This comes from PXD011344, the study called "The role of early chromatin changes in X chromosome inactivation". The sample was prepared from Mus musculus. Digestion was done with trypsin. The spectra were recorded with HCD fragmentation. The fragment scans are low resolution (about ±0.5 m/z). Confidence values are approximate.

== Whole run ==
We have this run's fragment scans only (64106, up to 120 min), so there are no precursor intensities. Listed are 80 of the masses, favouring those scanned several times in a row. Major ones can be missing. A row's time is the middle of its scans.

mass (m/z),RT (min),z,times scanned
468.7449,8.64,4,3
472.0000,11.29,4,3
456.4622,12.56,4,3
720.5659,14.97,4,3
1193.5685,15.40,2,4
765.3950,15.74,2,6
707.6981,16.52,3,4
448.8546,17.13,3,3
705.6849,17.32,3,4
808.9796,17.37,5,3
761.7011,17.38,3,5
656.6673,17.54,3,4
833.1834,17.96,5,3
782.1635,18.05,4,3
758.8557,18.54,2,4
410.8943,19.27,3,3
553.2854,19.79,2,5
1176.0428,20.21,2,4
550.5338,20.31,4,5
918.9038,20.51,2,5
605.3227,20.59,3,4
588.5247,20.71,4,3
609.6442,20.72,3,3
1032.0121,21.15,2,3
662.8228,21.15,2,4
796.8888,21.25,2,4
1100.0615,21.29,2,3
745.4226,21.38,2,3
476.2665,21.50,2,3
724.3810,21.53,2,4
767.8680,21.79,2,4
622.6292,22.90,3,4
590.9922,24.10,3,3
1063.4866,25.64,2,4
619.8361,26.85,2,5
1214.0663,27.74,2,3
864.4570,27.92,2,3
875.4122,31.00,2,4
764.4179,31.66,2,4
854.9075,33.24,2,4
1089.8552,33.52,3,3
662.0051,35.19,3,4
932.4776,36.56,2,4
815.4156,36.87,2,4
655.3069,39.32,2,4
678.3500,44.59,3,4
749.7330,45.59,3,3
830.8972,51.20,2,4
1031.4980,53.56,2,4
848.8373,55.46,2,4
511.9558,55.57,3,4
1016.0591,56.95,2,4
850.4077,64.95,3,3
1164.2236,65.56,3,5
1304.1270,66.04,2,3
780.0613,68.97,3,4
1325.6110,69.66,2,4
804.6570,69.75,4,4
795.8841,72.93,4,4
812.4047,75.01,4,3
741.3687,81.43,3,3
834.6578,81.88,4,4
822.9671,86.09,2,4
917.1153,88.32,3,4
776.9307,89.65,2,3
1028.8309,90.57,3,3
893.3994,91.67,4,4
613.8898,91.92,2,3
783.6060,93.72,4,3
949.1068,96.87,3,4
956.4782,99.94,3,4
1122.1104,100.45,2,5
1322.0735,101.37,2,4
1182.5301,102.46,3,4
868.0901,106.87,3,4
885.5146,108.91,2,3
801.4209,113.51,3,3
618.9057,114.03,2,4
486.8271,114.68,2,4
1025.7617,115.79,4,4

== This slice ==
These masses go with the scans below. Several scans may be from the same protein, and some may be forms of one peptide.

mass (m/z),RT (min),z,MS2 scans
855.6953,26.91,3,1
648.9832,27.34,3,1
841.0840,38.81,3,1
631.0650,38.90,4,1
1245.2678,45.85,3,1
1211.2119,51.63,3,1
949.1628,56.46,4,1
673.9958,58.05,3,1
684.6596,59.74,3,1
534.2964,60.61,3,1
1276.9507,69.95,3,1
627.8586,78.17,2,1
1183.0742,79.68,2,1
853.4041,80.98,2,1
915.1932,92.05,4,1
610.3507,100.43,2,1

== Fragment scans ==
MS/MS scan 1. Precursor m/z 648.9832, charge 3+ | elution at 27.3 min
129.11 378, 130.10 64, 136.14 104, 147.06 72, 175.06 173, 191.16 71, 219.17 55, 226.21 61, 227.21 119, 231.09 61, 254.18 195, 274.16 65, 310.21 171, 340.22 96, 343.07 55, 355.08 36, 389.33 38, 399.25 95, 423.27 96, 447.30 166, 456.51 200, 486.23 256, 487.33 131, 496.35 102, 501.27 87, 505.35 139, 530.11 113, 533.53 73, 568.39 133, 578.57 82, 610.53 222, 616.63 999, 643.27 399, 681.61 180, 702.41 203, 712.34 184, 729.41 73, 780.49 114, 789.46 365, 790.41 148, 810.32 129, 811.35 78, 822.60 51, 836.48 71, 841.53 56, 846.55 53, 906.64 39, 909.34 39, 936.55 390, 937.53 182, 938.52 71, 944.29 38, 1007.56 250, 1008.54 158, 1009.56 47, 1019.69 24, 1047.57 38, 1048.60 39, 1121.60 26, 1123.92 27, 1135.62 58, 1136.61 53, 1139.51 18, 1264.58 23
Peptide matches: {"RPYS[Phospho]PEKAFSSNQVVR": 0.99}
Protein: Nuclear cap-binding protein subunit 3 (Ncbp3, Q8BZR9)
Labelled peaks:
129.11  a1
136.14  imm. Y
175.06  y1
226.21  a2
254.18  b2
274.16  y2
389.33  a3
399.25  b3-H2O
456.51  b8-H3PO4(2+)
486.23  b4-H3PO4
496.35  b8-H2O(2+)
501.27  y4
505.35  b8(2+)
530.11  b9-H3PO4(2+)
568.39  y10(2+)
616.63  prec-H3PO4(3+)
643.27  prec-H2O(3+)
681.61  y12(2+)
702.41  y6
712.34  b6-H3PO4
789.46  y7
790.41  y7 M+1
810.32  b6
811.35  b6 M+1
836.48  b14(2+)
936.55  y8
937.53  y8 M+1
1007.56  y9
1008.54  y9 M+1
1135.62  y10
1139.51  b9-NH3
1264.58  y11

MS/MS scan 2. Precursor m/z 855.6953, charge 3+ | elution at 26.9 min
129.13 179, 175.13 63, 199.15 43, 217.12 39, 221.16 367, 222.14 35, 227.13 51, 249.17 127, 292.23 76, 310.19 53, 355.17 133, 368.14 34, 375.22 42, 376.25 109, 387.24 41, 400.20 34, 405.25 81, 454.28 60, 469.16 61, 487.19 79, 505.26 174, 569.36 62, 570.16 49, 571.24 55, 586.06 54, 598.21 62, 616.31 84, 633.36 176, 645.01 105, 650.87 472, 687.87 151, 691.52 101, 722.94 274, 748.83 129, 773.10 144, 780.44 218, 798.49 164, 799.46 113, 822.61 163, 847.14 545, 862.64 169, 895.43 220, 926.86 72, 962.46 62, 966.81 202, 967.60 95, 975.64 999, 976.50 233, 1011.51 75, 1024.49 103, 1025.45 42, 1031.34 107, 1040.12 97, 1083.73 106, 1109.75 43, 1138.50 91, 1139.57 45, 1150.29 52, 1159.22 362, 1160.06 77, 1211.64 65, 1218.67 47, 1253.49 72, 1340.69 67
Peptide matches: {"TFC[Trioxidation]SEPEKVDKDNEDFQESNR": 0.90}
Protein: Ceruloplasmin (Cp, Q61147)
Labelled peaks:
175.13  y1
221.16  a2
249.17  b2
376.25  y3
400.20  b3
469.16  b4-H2O
487.19  b4
505.26  y4
598.21  b5-H2O
616.31  b5 or y5-NH3
633.36  y5
650.87  y16(3+)
687.87  b17(3+) or y17-H2O(3+)
691.52  y11(2+)
722.94  y18(3+)
748.83  y12(2+)
773.10  y19(3+)
780.44  y6
798.49  y13(2+)
862.64  y14(2+)
895.43  y7
926.86  y15(2+)
966.81  b16(2+) or y16-H2O(2+)
975.64  y16(2+)
1024.49  y8
1025.45  y8 M+1
1040.12  y17(2+)
1083.73  y18(2+)
1138.50  y9
1139.57  y9 M+1
1159.22  y19(2+)
1253.49  y10

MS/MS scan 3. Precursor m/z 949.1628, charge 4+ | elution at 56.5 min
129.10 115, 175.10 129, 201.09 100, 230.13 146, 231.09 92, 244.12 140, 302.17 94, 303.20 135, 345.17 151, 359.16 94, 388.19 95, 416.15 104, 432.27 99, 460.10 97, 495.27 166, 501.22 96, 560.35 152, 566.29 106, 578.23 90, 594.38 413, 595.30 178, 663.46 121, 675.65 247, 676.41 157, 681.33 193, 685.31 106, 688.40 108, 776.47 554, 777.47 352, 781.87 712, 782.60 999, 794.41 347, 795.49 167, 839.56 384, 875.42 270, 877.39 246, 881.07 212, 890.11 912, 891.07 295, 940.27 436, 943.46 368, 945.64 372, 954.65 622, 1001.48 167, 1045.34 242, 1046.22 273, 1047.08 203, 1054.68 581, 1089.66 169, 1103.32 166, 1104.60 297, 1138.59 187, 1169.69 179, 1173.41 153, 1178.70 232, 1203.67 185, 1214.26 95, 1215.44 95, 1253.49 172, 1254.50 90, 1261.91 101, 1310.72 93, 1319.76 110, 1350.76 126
Peptide matches: {"ASAGHAVSITQDDGGADDW[Dioxidation]ETDPDFVNDVSEKEQR": 0.80, "another sequence or form": 0.20}
Protein: Src substrate cortactin (Cttn, Q60598), if the peptide is right
Labelled peaks:
175.10  y1
230.13  b3
303.20  y2
432.27  y3
495.27  b6
560.35  y4
594.38  b7
595.30  b7 M+1
681.33  b8
776.47  y6
781.87  y13(2+)
794.41  b9
795.49  b9 M+1
839.56  y14(2+)
875.42  y7
890.11  y15(2+)
954.65  y16(2+)
1054.68  y17-H2O(2+)
1104.60  y9
1138.59  b12
1178.70  y19(2+)
1203.67  y10
1214.26  y20(2+)
1253.49  b13
1254.50  b13 M+1
1310.72  b14
1319.76  y23-H2O(2+)
1350.76  y11

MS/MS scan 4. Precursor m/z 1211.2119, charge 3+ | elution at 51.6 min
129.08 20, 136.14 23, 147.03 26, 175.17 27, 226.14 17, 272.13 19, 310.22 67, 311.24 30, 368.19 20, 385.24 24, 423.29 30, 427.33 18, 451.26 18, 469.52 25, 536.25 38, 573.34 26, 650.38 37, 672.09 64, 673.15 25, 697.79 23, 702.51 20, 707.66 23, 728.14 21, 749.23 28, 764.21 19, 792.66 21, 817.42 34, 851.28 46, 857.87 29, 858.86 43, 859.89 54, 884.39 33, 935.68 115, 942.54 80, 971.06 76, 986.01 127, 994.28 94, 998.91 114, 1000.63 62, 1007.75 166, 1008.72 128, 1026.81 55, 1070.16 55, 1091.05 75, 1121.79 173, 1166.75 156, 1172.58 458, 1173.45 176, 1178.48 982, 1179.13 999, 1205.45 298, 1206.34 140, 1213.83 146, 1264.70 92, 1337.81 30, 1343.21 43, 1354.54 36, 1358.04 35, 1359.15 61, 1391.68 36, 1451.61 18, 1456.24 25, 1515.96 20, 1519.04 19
Peptide matches: no reliable match

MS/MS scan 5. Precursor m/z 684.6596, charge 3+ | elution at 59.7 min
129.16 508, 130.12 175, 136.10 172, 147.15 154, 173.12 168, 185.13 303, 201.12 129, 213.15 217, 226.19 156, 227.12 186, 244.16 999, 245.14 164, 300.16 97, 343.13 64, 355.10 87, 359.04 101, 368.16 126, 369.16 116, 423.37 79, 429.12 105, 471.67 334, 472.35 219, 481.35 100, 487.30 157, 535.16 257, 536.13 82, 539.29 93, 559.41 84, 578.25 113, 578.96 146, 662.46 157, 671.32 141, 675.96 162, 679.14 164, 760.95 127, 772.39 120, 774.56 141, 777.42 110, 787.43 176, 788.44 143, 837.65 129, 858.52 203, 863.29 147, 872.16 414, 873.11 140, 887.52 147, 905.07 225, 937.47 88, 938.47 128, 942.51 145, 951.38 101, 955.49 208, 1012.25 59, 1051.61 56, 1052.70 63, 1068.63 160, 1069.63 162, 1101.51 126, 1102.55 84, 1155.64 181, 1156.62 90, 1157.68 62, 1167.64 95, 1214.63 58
Peptide matches: {"KIGDEYFTFITDC[Dioxidation]KDPK": 0.40, "another sequence or form": 0.60}
Protein: T-complex protein 1 subunit gamma (Cct3, P80318), if the peptide is right
Labelled peaks:
129.16  y1-H2O
136.10  imm. Y
147.15  y1
226.19  y2-H2O
227.12  y2-NH3
244.16  y2
359.04  y3
487.30  y4
774.56  b13-H2O(2+)
905.07  b15(2+)
951.38  y8
1101.51  b9
1102.55  b9 M+1
1214.63  b10

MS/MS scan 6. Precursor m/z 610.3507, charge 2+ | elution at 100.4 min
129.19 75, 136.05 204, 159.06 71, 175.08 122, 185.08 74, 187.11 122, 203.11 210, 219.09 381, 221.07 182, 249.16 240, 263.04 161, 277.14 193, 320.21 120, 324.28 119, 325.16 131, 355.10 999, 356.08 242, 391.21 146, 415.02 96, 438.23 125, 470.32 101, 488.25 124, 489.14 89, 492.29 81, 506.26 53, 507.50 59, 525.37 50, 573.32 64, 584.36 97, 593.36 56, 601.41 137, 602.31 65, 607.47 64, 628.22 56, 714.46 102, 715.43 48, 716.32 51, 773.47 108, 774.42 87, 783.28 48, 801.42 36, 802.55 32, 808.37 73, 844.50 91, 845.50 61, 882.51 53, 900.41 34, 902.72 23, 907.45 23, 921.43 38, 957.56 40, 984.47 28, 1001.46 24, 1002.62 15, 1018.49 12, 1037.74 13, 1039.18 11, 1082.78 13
Peptide matches: {"IYNPLLSVTTV": 0.99}
Protein: PDZ domain-containing protein 4 (Pdzd4, Q9QY39)
Labelled peaks:
136.05  imm. Y
219.09  y2
249.16  a2
277.14  b2
320.21  y3
391.21  b3
470.32  b4-H2O
488.25  b4
506.26  y5
573.32  a5
584.36  b5-NH3
714.46  b6
715.43  b6 M+1
773.47  a7
801.42  b7
882.51  b8-H2O
900.41  b8
984.47  b9-NH3
1001.46  b9
1002.62  b9 M+1

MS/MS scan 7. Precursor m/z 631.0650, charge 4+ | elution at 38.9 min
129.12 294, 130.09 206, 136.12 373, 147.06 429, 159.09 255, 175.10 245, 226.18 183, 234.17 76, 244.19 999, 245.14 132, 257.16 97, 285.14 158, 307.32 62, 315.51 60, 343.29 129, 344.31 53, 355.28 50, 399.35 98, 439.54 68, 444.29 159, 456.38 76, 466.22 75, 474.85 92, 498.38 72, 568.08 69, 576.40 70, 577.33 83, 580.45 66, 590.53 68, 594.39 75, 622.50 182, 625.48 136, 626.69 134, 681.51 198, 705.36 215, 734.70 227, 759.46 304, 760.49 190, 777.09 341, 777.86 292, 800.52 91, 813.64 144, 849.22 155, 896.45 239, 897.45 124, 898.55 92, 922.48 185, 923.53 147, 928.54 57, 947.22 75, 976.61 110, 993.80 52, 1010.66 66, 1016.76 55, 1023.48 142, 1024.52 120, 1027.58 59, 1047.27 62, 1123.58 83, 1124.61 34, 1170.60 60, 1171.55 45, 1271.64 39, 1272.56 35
Peptide matches: {"SSQQASHVAPKETFTYEWTVPK": 0.99}
Protein: a variant or close relative of Ceruloplasmin (Cp, Q61147)
Labelled peaks:
129.12  y1-H2O
136.12  imm. Y
147.06  y1 or a2
159.09  imm. W
175.10  b2
226.18  y2-H2O
244.19  y2
285.14  b3-H2O
343.29  y3
444.29  y4
759.46  y6
760.49  y6 M+1
777.09  y20-H2O(3+)
800.52  b15(2+)
813.64  y13(2+)
849.22  y14(2+)
896.45  b9
897.45  b9 M+1
922.48  y7
1010.66  y17(2+)
1023.48  y8
1170.60  y9
1171.55  y9 M+1
1271.64  y10
1272.56  y10 M+1

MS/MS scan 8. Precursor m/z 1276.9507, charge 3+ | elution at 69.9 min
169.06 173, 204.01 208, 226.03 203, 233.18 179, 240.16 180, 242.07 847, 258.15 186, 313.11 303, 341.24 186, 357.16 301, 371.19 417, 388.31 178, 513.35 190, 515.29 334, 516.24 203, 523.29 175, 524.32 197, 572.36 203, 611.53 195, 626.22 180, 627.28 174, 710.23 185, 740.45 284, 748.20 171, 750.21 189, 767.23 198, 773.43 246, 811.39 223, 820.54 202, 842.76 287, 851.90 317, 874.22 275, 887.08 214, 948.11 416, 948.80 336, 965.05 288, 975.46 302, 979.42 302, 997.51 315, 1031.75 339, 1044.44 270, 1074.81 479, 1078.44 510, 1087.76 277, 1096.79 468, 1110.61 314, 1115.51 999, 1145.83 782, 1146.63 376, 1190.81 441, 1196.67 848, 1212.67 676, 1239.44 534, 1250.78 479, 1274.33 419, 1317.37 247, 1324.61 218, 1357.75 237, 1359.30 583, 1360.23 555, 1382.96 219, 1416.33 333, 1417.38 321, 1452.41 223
Peptide matches: {"GALQDGPTADANGLASVAASSAERSPGTSMN[Deamidated]GLEEPSIAK": 0.55, "GALQDGPTADANGLASVAASSAERSPGTSMNGLEEPSIAK selected as M+1": 0.15, "another sequence or form": 0.30}
The 1 Da shift has two readings: isotope or deamidation.
Protein: [F-actin]-monooxygenase MICAL3 (Mical3, Q8CJ19), if the peptide is right
Labelled peaks, taking the likeliest candidate:
242.07  b3
258.15  y5(2+)
313.11  y3-H2O
515.29  y5
524.32  b6-H2O
626.22  y6-H2O
740.45  b8
773.43  y7
811.39  b9
979.42  b11-H2O
997.51  b11
1031.75  y20(2+)
1074.81  y21(2+)
1096.79  y34(3+)
1110.61  y22(2+)
1115.51  y35(3+)
1145.83  y23(2+)
1196.67  y37(3+)
1239.44  y25(2+)
1324.61  a15
1452.41  y30(2+)

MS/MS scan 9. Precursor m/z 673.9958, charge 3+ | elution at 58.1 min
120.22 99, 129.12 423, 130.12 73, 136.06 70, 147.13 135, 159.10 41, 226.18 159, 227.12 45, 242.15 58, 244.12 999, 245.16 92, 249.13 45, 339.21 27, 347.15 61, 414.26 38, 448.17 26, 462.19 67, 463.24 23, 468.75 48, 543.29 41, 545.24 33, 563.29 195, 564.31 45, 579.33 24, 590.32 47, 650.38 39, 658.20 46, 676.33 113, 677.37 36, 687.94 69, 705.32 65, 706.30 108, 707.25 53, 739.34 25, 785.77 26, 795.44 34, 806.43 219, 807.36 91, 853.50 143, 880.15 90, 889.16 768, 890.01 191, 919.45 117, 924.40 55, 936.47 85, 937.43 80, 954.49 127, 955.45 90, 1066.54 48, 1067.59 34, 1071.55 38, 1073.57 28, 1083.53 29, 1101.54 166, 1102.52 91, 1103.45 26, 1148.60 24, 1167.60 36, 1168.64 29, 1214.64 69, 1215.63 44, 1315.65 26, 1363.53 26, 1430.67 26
Peptide matches: {"KIGDEYFTFITDCKDPK": 0.98}
Protein: T-complex protein 1 subunit gamma (Cct3, P80318)
Labelled peaks:
120.22  imm. F
129.12  y1-H2O
136.06  imm. Y
147.13  y1
226.18  y2-H2O
242.15  b2
244.12  y2
414.26  b4
468.75  b8-H2O(2+)
543.29  b5
590.32  y5
705.32  y6
706.30  b6
707.25  b6 M+1
739.34  y12(2+)
806.43  y7
807.36  y7 M+1
853.50  b7
880.15  b15-H2O(2+)
889.16  b15(2+)
919.45  y8
936.47  b8-H2O
954.49  b8
955.45  b8 M+1
1066.54  y9
1067.59  y9 M+1
1083.53  b9-H2O
1101.54  b9
1102.52  b9 M+1
1167.60  y10
1168.64  y10 M+1
1214.64  b10
1215.63  b10 M+1
1315.65  b11
1430.67  b12

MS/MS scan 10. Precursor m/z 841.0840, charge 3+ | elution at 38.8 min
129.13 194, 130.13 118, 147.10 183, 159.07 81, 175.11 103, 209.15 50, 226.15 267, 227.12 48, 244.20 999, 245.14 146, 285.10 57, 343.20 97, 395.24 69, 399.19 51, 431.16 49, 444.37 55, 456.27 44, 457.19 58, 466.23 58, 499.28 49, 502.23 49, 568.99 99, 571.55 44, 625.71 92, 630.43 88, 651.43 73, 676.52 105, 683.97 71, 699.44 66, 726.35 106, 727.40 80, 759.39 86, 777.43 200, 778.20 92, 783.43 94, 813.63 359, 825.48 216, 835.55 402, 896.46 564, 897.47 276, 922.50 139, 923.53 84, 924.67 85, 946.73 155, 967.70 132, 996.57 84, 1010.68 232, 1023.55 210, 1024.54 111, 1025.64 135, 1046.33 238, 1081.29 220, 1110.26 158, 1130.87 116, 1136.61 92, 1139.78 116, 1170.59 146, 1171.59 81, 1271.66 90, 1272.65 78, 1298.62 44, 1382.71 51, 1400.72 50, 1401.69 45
Same neutral mass as scan 7, in a different charge state and at about the same time. Shared peaks include scan 7's y4, y6, y7, y8, y9, y10, y13(2+) and y17(2+).
Peptide matches: {"SSQQASHVAPKETFTYEWTVPK": 0.99}
Protein: a variant or close relative of Ceruloplasmin (Cp, Q61147)
Labelled peaks:
129.13  y1-H2O
147.10  y1
159.07  imm. W
175.11  b2
226.15  y2-H2O
244.20  y2
285.10  b3-H2O
343.20  y3
431.16  b4
444.37  y4
502.23  b5
630.43  y5
676.52  b13(2+)
726.35  b7
759.39  y6
783.43  y20(3+)
813.63  y13(2+)
825.48  b8
835.55  prec-H2O(3+)
896.46  b9
897.47  b9 M+1
922.50  y7
923.53  y7 M+1
946.73  b17(2+)
1010.68  y17(2+)
1023.55  y8
1024.54  y8 M+1
1046.33  y18(2+)
1110.26  y19(2+)
1139.78  b20(2+)
1170.59  y9
1171.59  y9 M+1
1271.66  y10
1272.65  y10 M+1
1382.71  y11-H2O
1400.72  y11
1401.69  y11 M+1

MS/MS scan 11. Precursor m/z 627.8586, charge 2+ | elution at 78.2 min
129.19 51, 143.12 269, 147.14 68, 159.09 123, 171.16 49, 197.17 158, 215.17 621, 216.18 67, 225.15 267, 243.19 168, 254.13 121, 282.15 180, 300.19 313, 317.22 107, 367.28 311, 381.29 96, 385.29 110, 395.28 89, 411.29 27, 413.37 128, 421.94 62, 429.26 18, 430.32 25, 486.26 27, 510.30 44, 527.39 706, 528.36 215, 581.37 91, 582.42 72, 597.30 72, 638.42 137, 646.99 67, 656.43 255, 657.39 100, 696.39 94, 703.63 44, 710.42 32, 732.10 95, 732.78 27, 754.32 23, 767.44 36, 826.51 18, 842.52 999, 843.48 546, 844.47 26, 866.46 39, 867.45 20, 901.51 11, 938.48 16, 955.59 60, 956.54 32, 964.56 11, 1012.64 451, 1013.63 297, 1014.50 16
Peptide matches: {"ELGIWEPLAVK": 0.99}
Protein: T-complex protein 1 subunit gamma (Cct3, P80318)
Labelled peaks:
129.19  y1-H2O
147.14  y1
159.09  imm. W
215.17  a2
225.15  b2-H2O
243.19  b2
282.15  b3-H2O
300.19  b3
317.22  y3
385.29  a4
395.28  b4-H2O
413.37  b4
421.94  y7(2+)
430.32  y4
510.30  y5-NH3
527.39  y5
528.36  y5 M+1
581.37  b5-H2O
638.42  y6-H2O
656.43  y6
657.39  y6 M+1
710.42  b6-H2O
842.52  y7
843.48  y7 M+1
955.59  y8
956.54  y8 M+1
1012.64  y9
1013.63  y9 M+1

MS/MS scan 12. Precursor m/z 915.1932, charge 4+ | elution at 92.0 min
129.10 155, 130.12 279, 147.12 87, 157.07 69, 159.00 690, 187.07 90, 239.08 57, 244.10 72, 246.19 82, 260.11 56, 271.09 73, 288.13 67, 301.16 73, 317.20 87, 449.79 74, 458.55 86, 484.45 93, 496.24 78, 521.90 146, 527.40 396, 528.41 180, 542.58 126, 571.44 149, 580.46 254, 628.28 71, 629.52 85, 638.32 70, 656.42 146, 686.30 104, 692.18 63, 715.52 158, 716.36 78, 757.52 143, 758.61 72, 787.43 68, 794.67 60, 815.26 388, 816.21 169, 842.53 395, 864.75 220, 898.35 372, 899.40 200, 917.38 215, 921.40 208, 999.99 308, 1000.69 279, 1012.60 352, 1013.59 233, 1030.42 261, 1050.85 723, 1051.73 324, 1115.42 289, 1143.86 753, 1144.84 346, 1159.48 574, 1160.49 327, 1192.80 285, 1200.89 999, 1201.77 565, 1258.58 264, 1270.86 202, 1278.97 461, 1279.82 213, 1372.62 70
Against scan 11, the neutral mass is about 2403.04 Da heavier. The peaks in common include scan 11's y1, y3, y5, y6, y7 and y9.
Peptide matches: {"HTQESCETWGVNGETGTLVDMKELGIWEPLAVK": 0.99}
Protein: T-complex protein 1 subunit gamma (Cct3, P80318)
Labelled peaks:
129.10  y1-H2O
130.12  y1-NH3
147.12  y1
159.00  imm. W
239.08  b2
246.19  y2
317.20  y3
496.24  b4
527.40  y5
528.41  y5 M+1
580.46  b10(2+)
638.32  y6-H2O
656.42  y6
686.30  b6
692.18  y12(2+)
715.52  b13(2+)
757.52  y13(2+)
787.43  a7
815.26  b7
816.21  b7 M+1
842.53  y7
864.75  y15(2+)
898.35  b8-H2O
921.40  y16(2+)
999.99  y18(2+)
1012.60  y9
1013.59  y9 M+1
1050.85  y19(2+)
1115.42  y20(2+)
1143.86  y21(2+)
1159.48  b10
1160.49  b10 M+1
1200.89  y22(2+)
1258.58  b11
1278.97  y24(2+)
1372.62  b12

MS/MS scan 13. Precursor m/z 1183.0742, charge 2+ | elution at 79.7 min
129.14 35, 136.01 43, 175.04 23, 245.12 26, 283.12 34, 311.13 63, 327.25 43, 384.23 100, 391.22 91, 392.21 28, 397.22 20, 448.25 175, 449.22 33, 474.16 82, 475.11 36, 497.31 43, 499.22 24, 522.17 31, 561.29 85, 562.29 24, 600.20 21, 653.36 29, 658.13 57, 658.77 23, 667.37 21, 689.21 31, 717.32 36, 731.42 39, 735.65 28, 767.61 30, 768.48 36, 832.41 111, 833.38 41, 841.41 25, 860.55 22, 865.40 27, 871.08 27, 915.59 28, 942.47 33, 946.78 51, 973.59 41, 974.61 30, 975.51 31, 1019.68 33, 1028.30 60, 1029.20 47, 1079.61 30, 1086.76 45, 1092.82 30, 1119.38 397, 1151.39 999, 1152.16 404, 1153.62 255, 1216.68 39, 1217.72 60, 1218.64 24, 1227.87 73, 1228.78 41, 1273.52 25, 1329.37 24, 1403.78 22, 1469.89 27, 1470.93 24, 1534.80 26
Peptide matches: {"M[Oxidation]YYSGVDPTKDIFTGLIGPM[Oxidation]K": 0.98}
Protein: Ceruloplasmin (Cp, Q61147)
Labelled peaks:
129.14  y1-H2O
136.01  imm. Y
283.12  a2
311.13  b2
391.22  y3
392.21  y3 M+1
448.25  y4
449.22  y4 M+1
474.16  b3
475.11  b3 M+1
561.29  y5 or b4
600.20  b5-H2O
717.32  b6
731.42  y7
832.41  b7 or y8
1273.52  b11

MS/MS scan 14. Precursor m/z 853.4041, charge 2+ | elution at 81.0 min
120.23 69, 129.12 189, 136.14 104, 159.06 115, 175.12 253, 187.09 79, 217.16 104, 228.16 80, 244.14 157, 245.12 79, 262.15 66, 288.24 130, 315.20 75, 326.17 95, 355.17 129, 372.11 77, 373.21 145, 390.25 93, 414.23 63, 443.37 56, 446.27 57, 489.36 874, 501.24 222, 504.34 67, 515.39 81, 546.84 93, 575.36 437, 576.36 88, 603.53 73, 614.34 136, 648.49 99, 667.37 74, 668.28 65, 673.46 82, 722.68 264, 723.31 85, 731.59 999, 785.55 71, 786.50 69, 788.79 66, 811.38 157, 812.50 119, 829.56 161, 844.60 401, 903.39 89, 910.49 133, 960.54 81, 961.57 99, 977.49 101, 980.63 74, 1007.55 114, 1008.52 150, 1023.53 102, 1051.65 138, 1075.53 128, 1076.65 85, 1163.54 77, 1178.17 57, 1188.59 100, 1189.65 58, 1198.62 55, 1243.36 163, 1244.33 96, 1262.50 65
Peptide matches: {"[Acetyl]-SDQQLDCALDLMRR": 0.99}
Protein: F-actin-capping protein subunit beta (Capzb, P47757)
Labelled peaks:
175.12  y1
217.16  a2
245.12  b2
355.17  b3-H2O
373.21  b3
489.36  y8(2+)
501.24  b4
546.84  y9(2+)
575.36  y4
576.36  y4 M+1
603.53  y10(2+)
614.34  b5
667.37  y11(2+)
673.46  y5-NH3
731.59  y12(2+)
785.55  y6-H2O
788.79  y13(2+)
844.60  prec-H2O(2+)
903.39  b8
960.54  y8-NH3
977.49  y8
1075.53  y9-NH3
1076.65  y9-NH3 M+1
1188.59  y10-NH3
1189.65  y10-NH3 M+1

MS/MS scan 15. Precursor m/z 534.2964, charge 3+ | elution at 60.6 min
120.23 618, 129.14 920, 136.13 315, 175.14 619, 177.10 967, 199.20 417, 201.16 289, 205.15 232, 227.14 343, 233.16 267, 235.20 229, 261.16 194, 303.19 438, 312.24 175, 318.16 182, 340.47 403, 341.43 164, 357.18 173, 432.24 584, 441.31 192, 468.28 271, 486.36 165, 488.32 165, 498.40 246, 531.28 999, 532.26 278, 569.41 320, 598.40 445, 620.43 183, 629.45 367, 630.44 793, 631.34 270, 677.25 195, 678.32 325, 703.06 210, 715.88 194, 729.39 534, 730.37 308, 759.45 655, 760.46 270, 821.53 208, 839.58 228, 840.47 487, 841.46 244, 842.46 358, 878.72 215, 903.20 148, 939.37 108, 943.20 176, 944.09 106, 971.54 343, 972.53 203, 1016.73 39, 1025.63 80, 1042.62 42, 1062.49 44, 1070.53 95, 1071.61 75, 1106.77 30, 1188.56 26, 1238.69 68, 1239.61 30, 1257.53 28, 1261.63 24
Peptide matches: {"KILNEMLEVVEQR": 0.99}
Protein: [F-actin]-monooxygenase MICAL3 (Mical3, Q8CJ19)
Labelled peaks:
175.14  y1
235.20  b4(2+)
303.19  y2
432.24  y3
441.31  a4
486.36  b8(2+)
531.28  y4
532.26  y4 M+1
598.40  b5
630.44  y5
631.34  y5 M+1
729.39  b6
730.37  b6 M+1
759.45  y6
760.46  y6 M+1
842.46  b7
971.54  b8
972.53  b8 M+1
1042.62  a9
1070.53  b9
1071.61  b9 M+1

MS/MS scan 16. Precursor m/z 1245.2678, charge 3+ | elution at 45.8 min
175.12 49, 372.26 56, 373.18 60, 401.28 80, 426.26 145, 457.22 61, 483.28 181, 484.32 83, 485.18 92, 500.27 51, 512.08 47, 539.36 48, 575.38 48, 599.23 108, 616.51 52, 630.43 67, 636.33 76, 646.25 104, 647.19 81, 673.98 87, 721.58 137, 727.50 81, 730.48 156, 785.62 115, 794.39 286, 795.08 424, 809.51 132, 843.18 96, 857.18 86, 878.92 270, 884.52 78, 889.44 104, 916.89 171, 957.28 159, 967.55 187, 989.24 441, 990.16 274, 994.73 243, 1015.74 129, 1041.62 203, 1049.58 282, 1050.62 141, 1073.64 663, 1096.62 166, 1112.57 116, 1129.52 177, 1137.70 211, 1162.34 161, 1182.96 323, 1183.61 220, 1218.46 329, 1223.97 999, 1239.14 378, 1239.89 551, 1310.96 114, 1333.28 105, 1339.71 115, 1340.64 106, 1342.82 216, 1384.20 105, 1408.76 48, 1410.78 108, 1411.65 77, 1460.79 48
Peptide matches: {"VTFHNKGQHPLSIQPM[Oxidation]GVSFTAENEGTYYGPPGR selected as M+1": 0.75, "VTFHNKGQHPLSIQ[Deamidated]PM[Oxidation]GVSFTAENEGTYYGPPGR": 0.05, "another sequence or form": 0.20}
Protein: Ceruloplasmin (Cp, Q61147)
Labelled peaks, taking the likeliest candidate:
175.12  y1
426.26  y4
483.28  y5
485.18  b4
599.23  b5
646.25  y6
673.98  b12(2+)
727.50  b6
730.48  b13(2+)
794.39  b14(2+)
809.51  y7
843.18  b15(2+)
884.52  a8
916.89  b16(2+) or b25-H2O(3+)
967.55  y9
994.73  b18(2+)
1049.58  b9
1050.62  b9 M+1
1073.64  y20(2+)
1096.62  y10
1129.52  y31(3+) or b10-NH3
1137.70  y21(2+)
1162.34  b21(2+)
1239.14  prec-H2O(3+)
1339.71  y12
1340.64  y12 M+1
1342.82  y25(2+)
1410.78  y13
1411.65  y13 M+1

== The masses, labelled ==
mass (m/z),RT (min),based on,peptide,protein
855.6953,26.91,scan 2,TFC[Trioxidation]SEPEKVDKDNEDFQESNR,Cp
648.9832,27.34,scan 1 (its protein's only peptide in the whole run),RPYS[Phospho]PEKAFSSNQVVR,Ncbp3 (rests on one peptide)
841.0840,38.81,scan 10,SSQQASHVAPKETFTYEWTVPK,a variant or close relative of Cp
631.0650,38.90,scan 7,SSQQASHVAPKETFTYEWTVPK,a variant or close relative of Cp
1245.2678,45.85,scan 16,VTFHNKGQHPLSIQPM[Oxidation]GVSFTAENEGTYYGPPGR selected as M+1 (modification uncertain),Cp
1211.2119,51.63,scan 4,unlabelled,-
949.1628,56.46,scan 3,ASAGHAVSITQDDGGADDW[Dioxidation]ETDPDFVNDVSEKEQR (uncertain),"Cttn, if the peptide is right"
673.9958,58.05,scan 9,KIGDEYFTFITDCKDPK,Cct3
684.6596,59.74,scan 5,KIGDEYFTFITDC[Dioxidation]KDPK (only a guess),"Cct3, if the peptide is right"
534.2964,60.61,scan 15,KILNEMLEVVEQR,Mical3
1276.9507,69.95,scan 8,GALQDGPTADANGLASVAASSAERSPGTSMN[Deamidated]GLEEPSIAK (uncertain),"Mical3, if the peptide is right"
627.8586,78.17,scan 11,ELGIWEPLAVK,Cct3
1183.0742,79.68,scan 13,M[Oxidation]YYSGVDPTKDIFTGLIGPM[Oxidation]K,Cp
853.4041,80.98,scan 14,[Acetyl]-SDQQLDCALDLMRR,Capzb
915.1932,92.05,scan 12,HTQESCETWGVNGETGTLVDMKELGIWEPLAVK,Cct3
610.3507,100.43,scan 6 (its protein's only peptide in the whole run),IYNPLLSVTTV,Pdzd4 (rests on one peptide)

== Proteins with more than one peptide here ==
- Scans 2, 7, 10, 13 and 16: 4 peptides of Ceruloplasmin (Cp, Q61147) or of its close relatives.
- Scans 9, 11 and 12: 3 peptides of T-complex protein 1 subunit gamma (Cct3, P80318). These scans cover residues 354-370 and 470-502 of its 545 residues. Scan 5 may belong here too.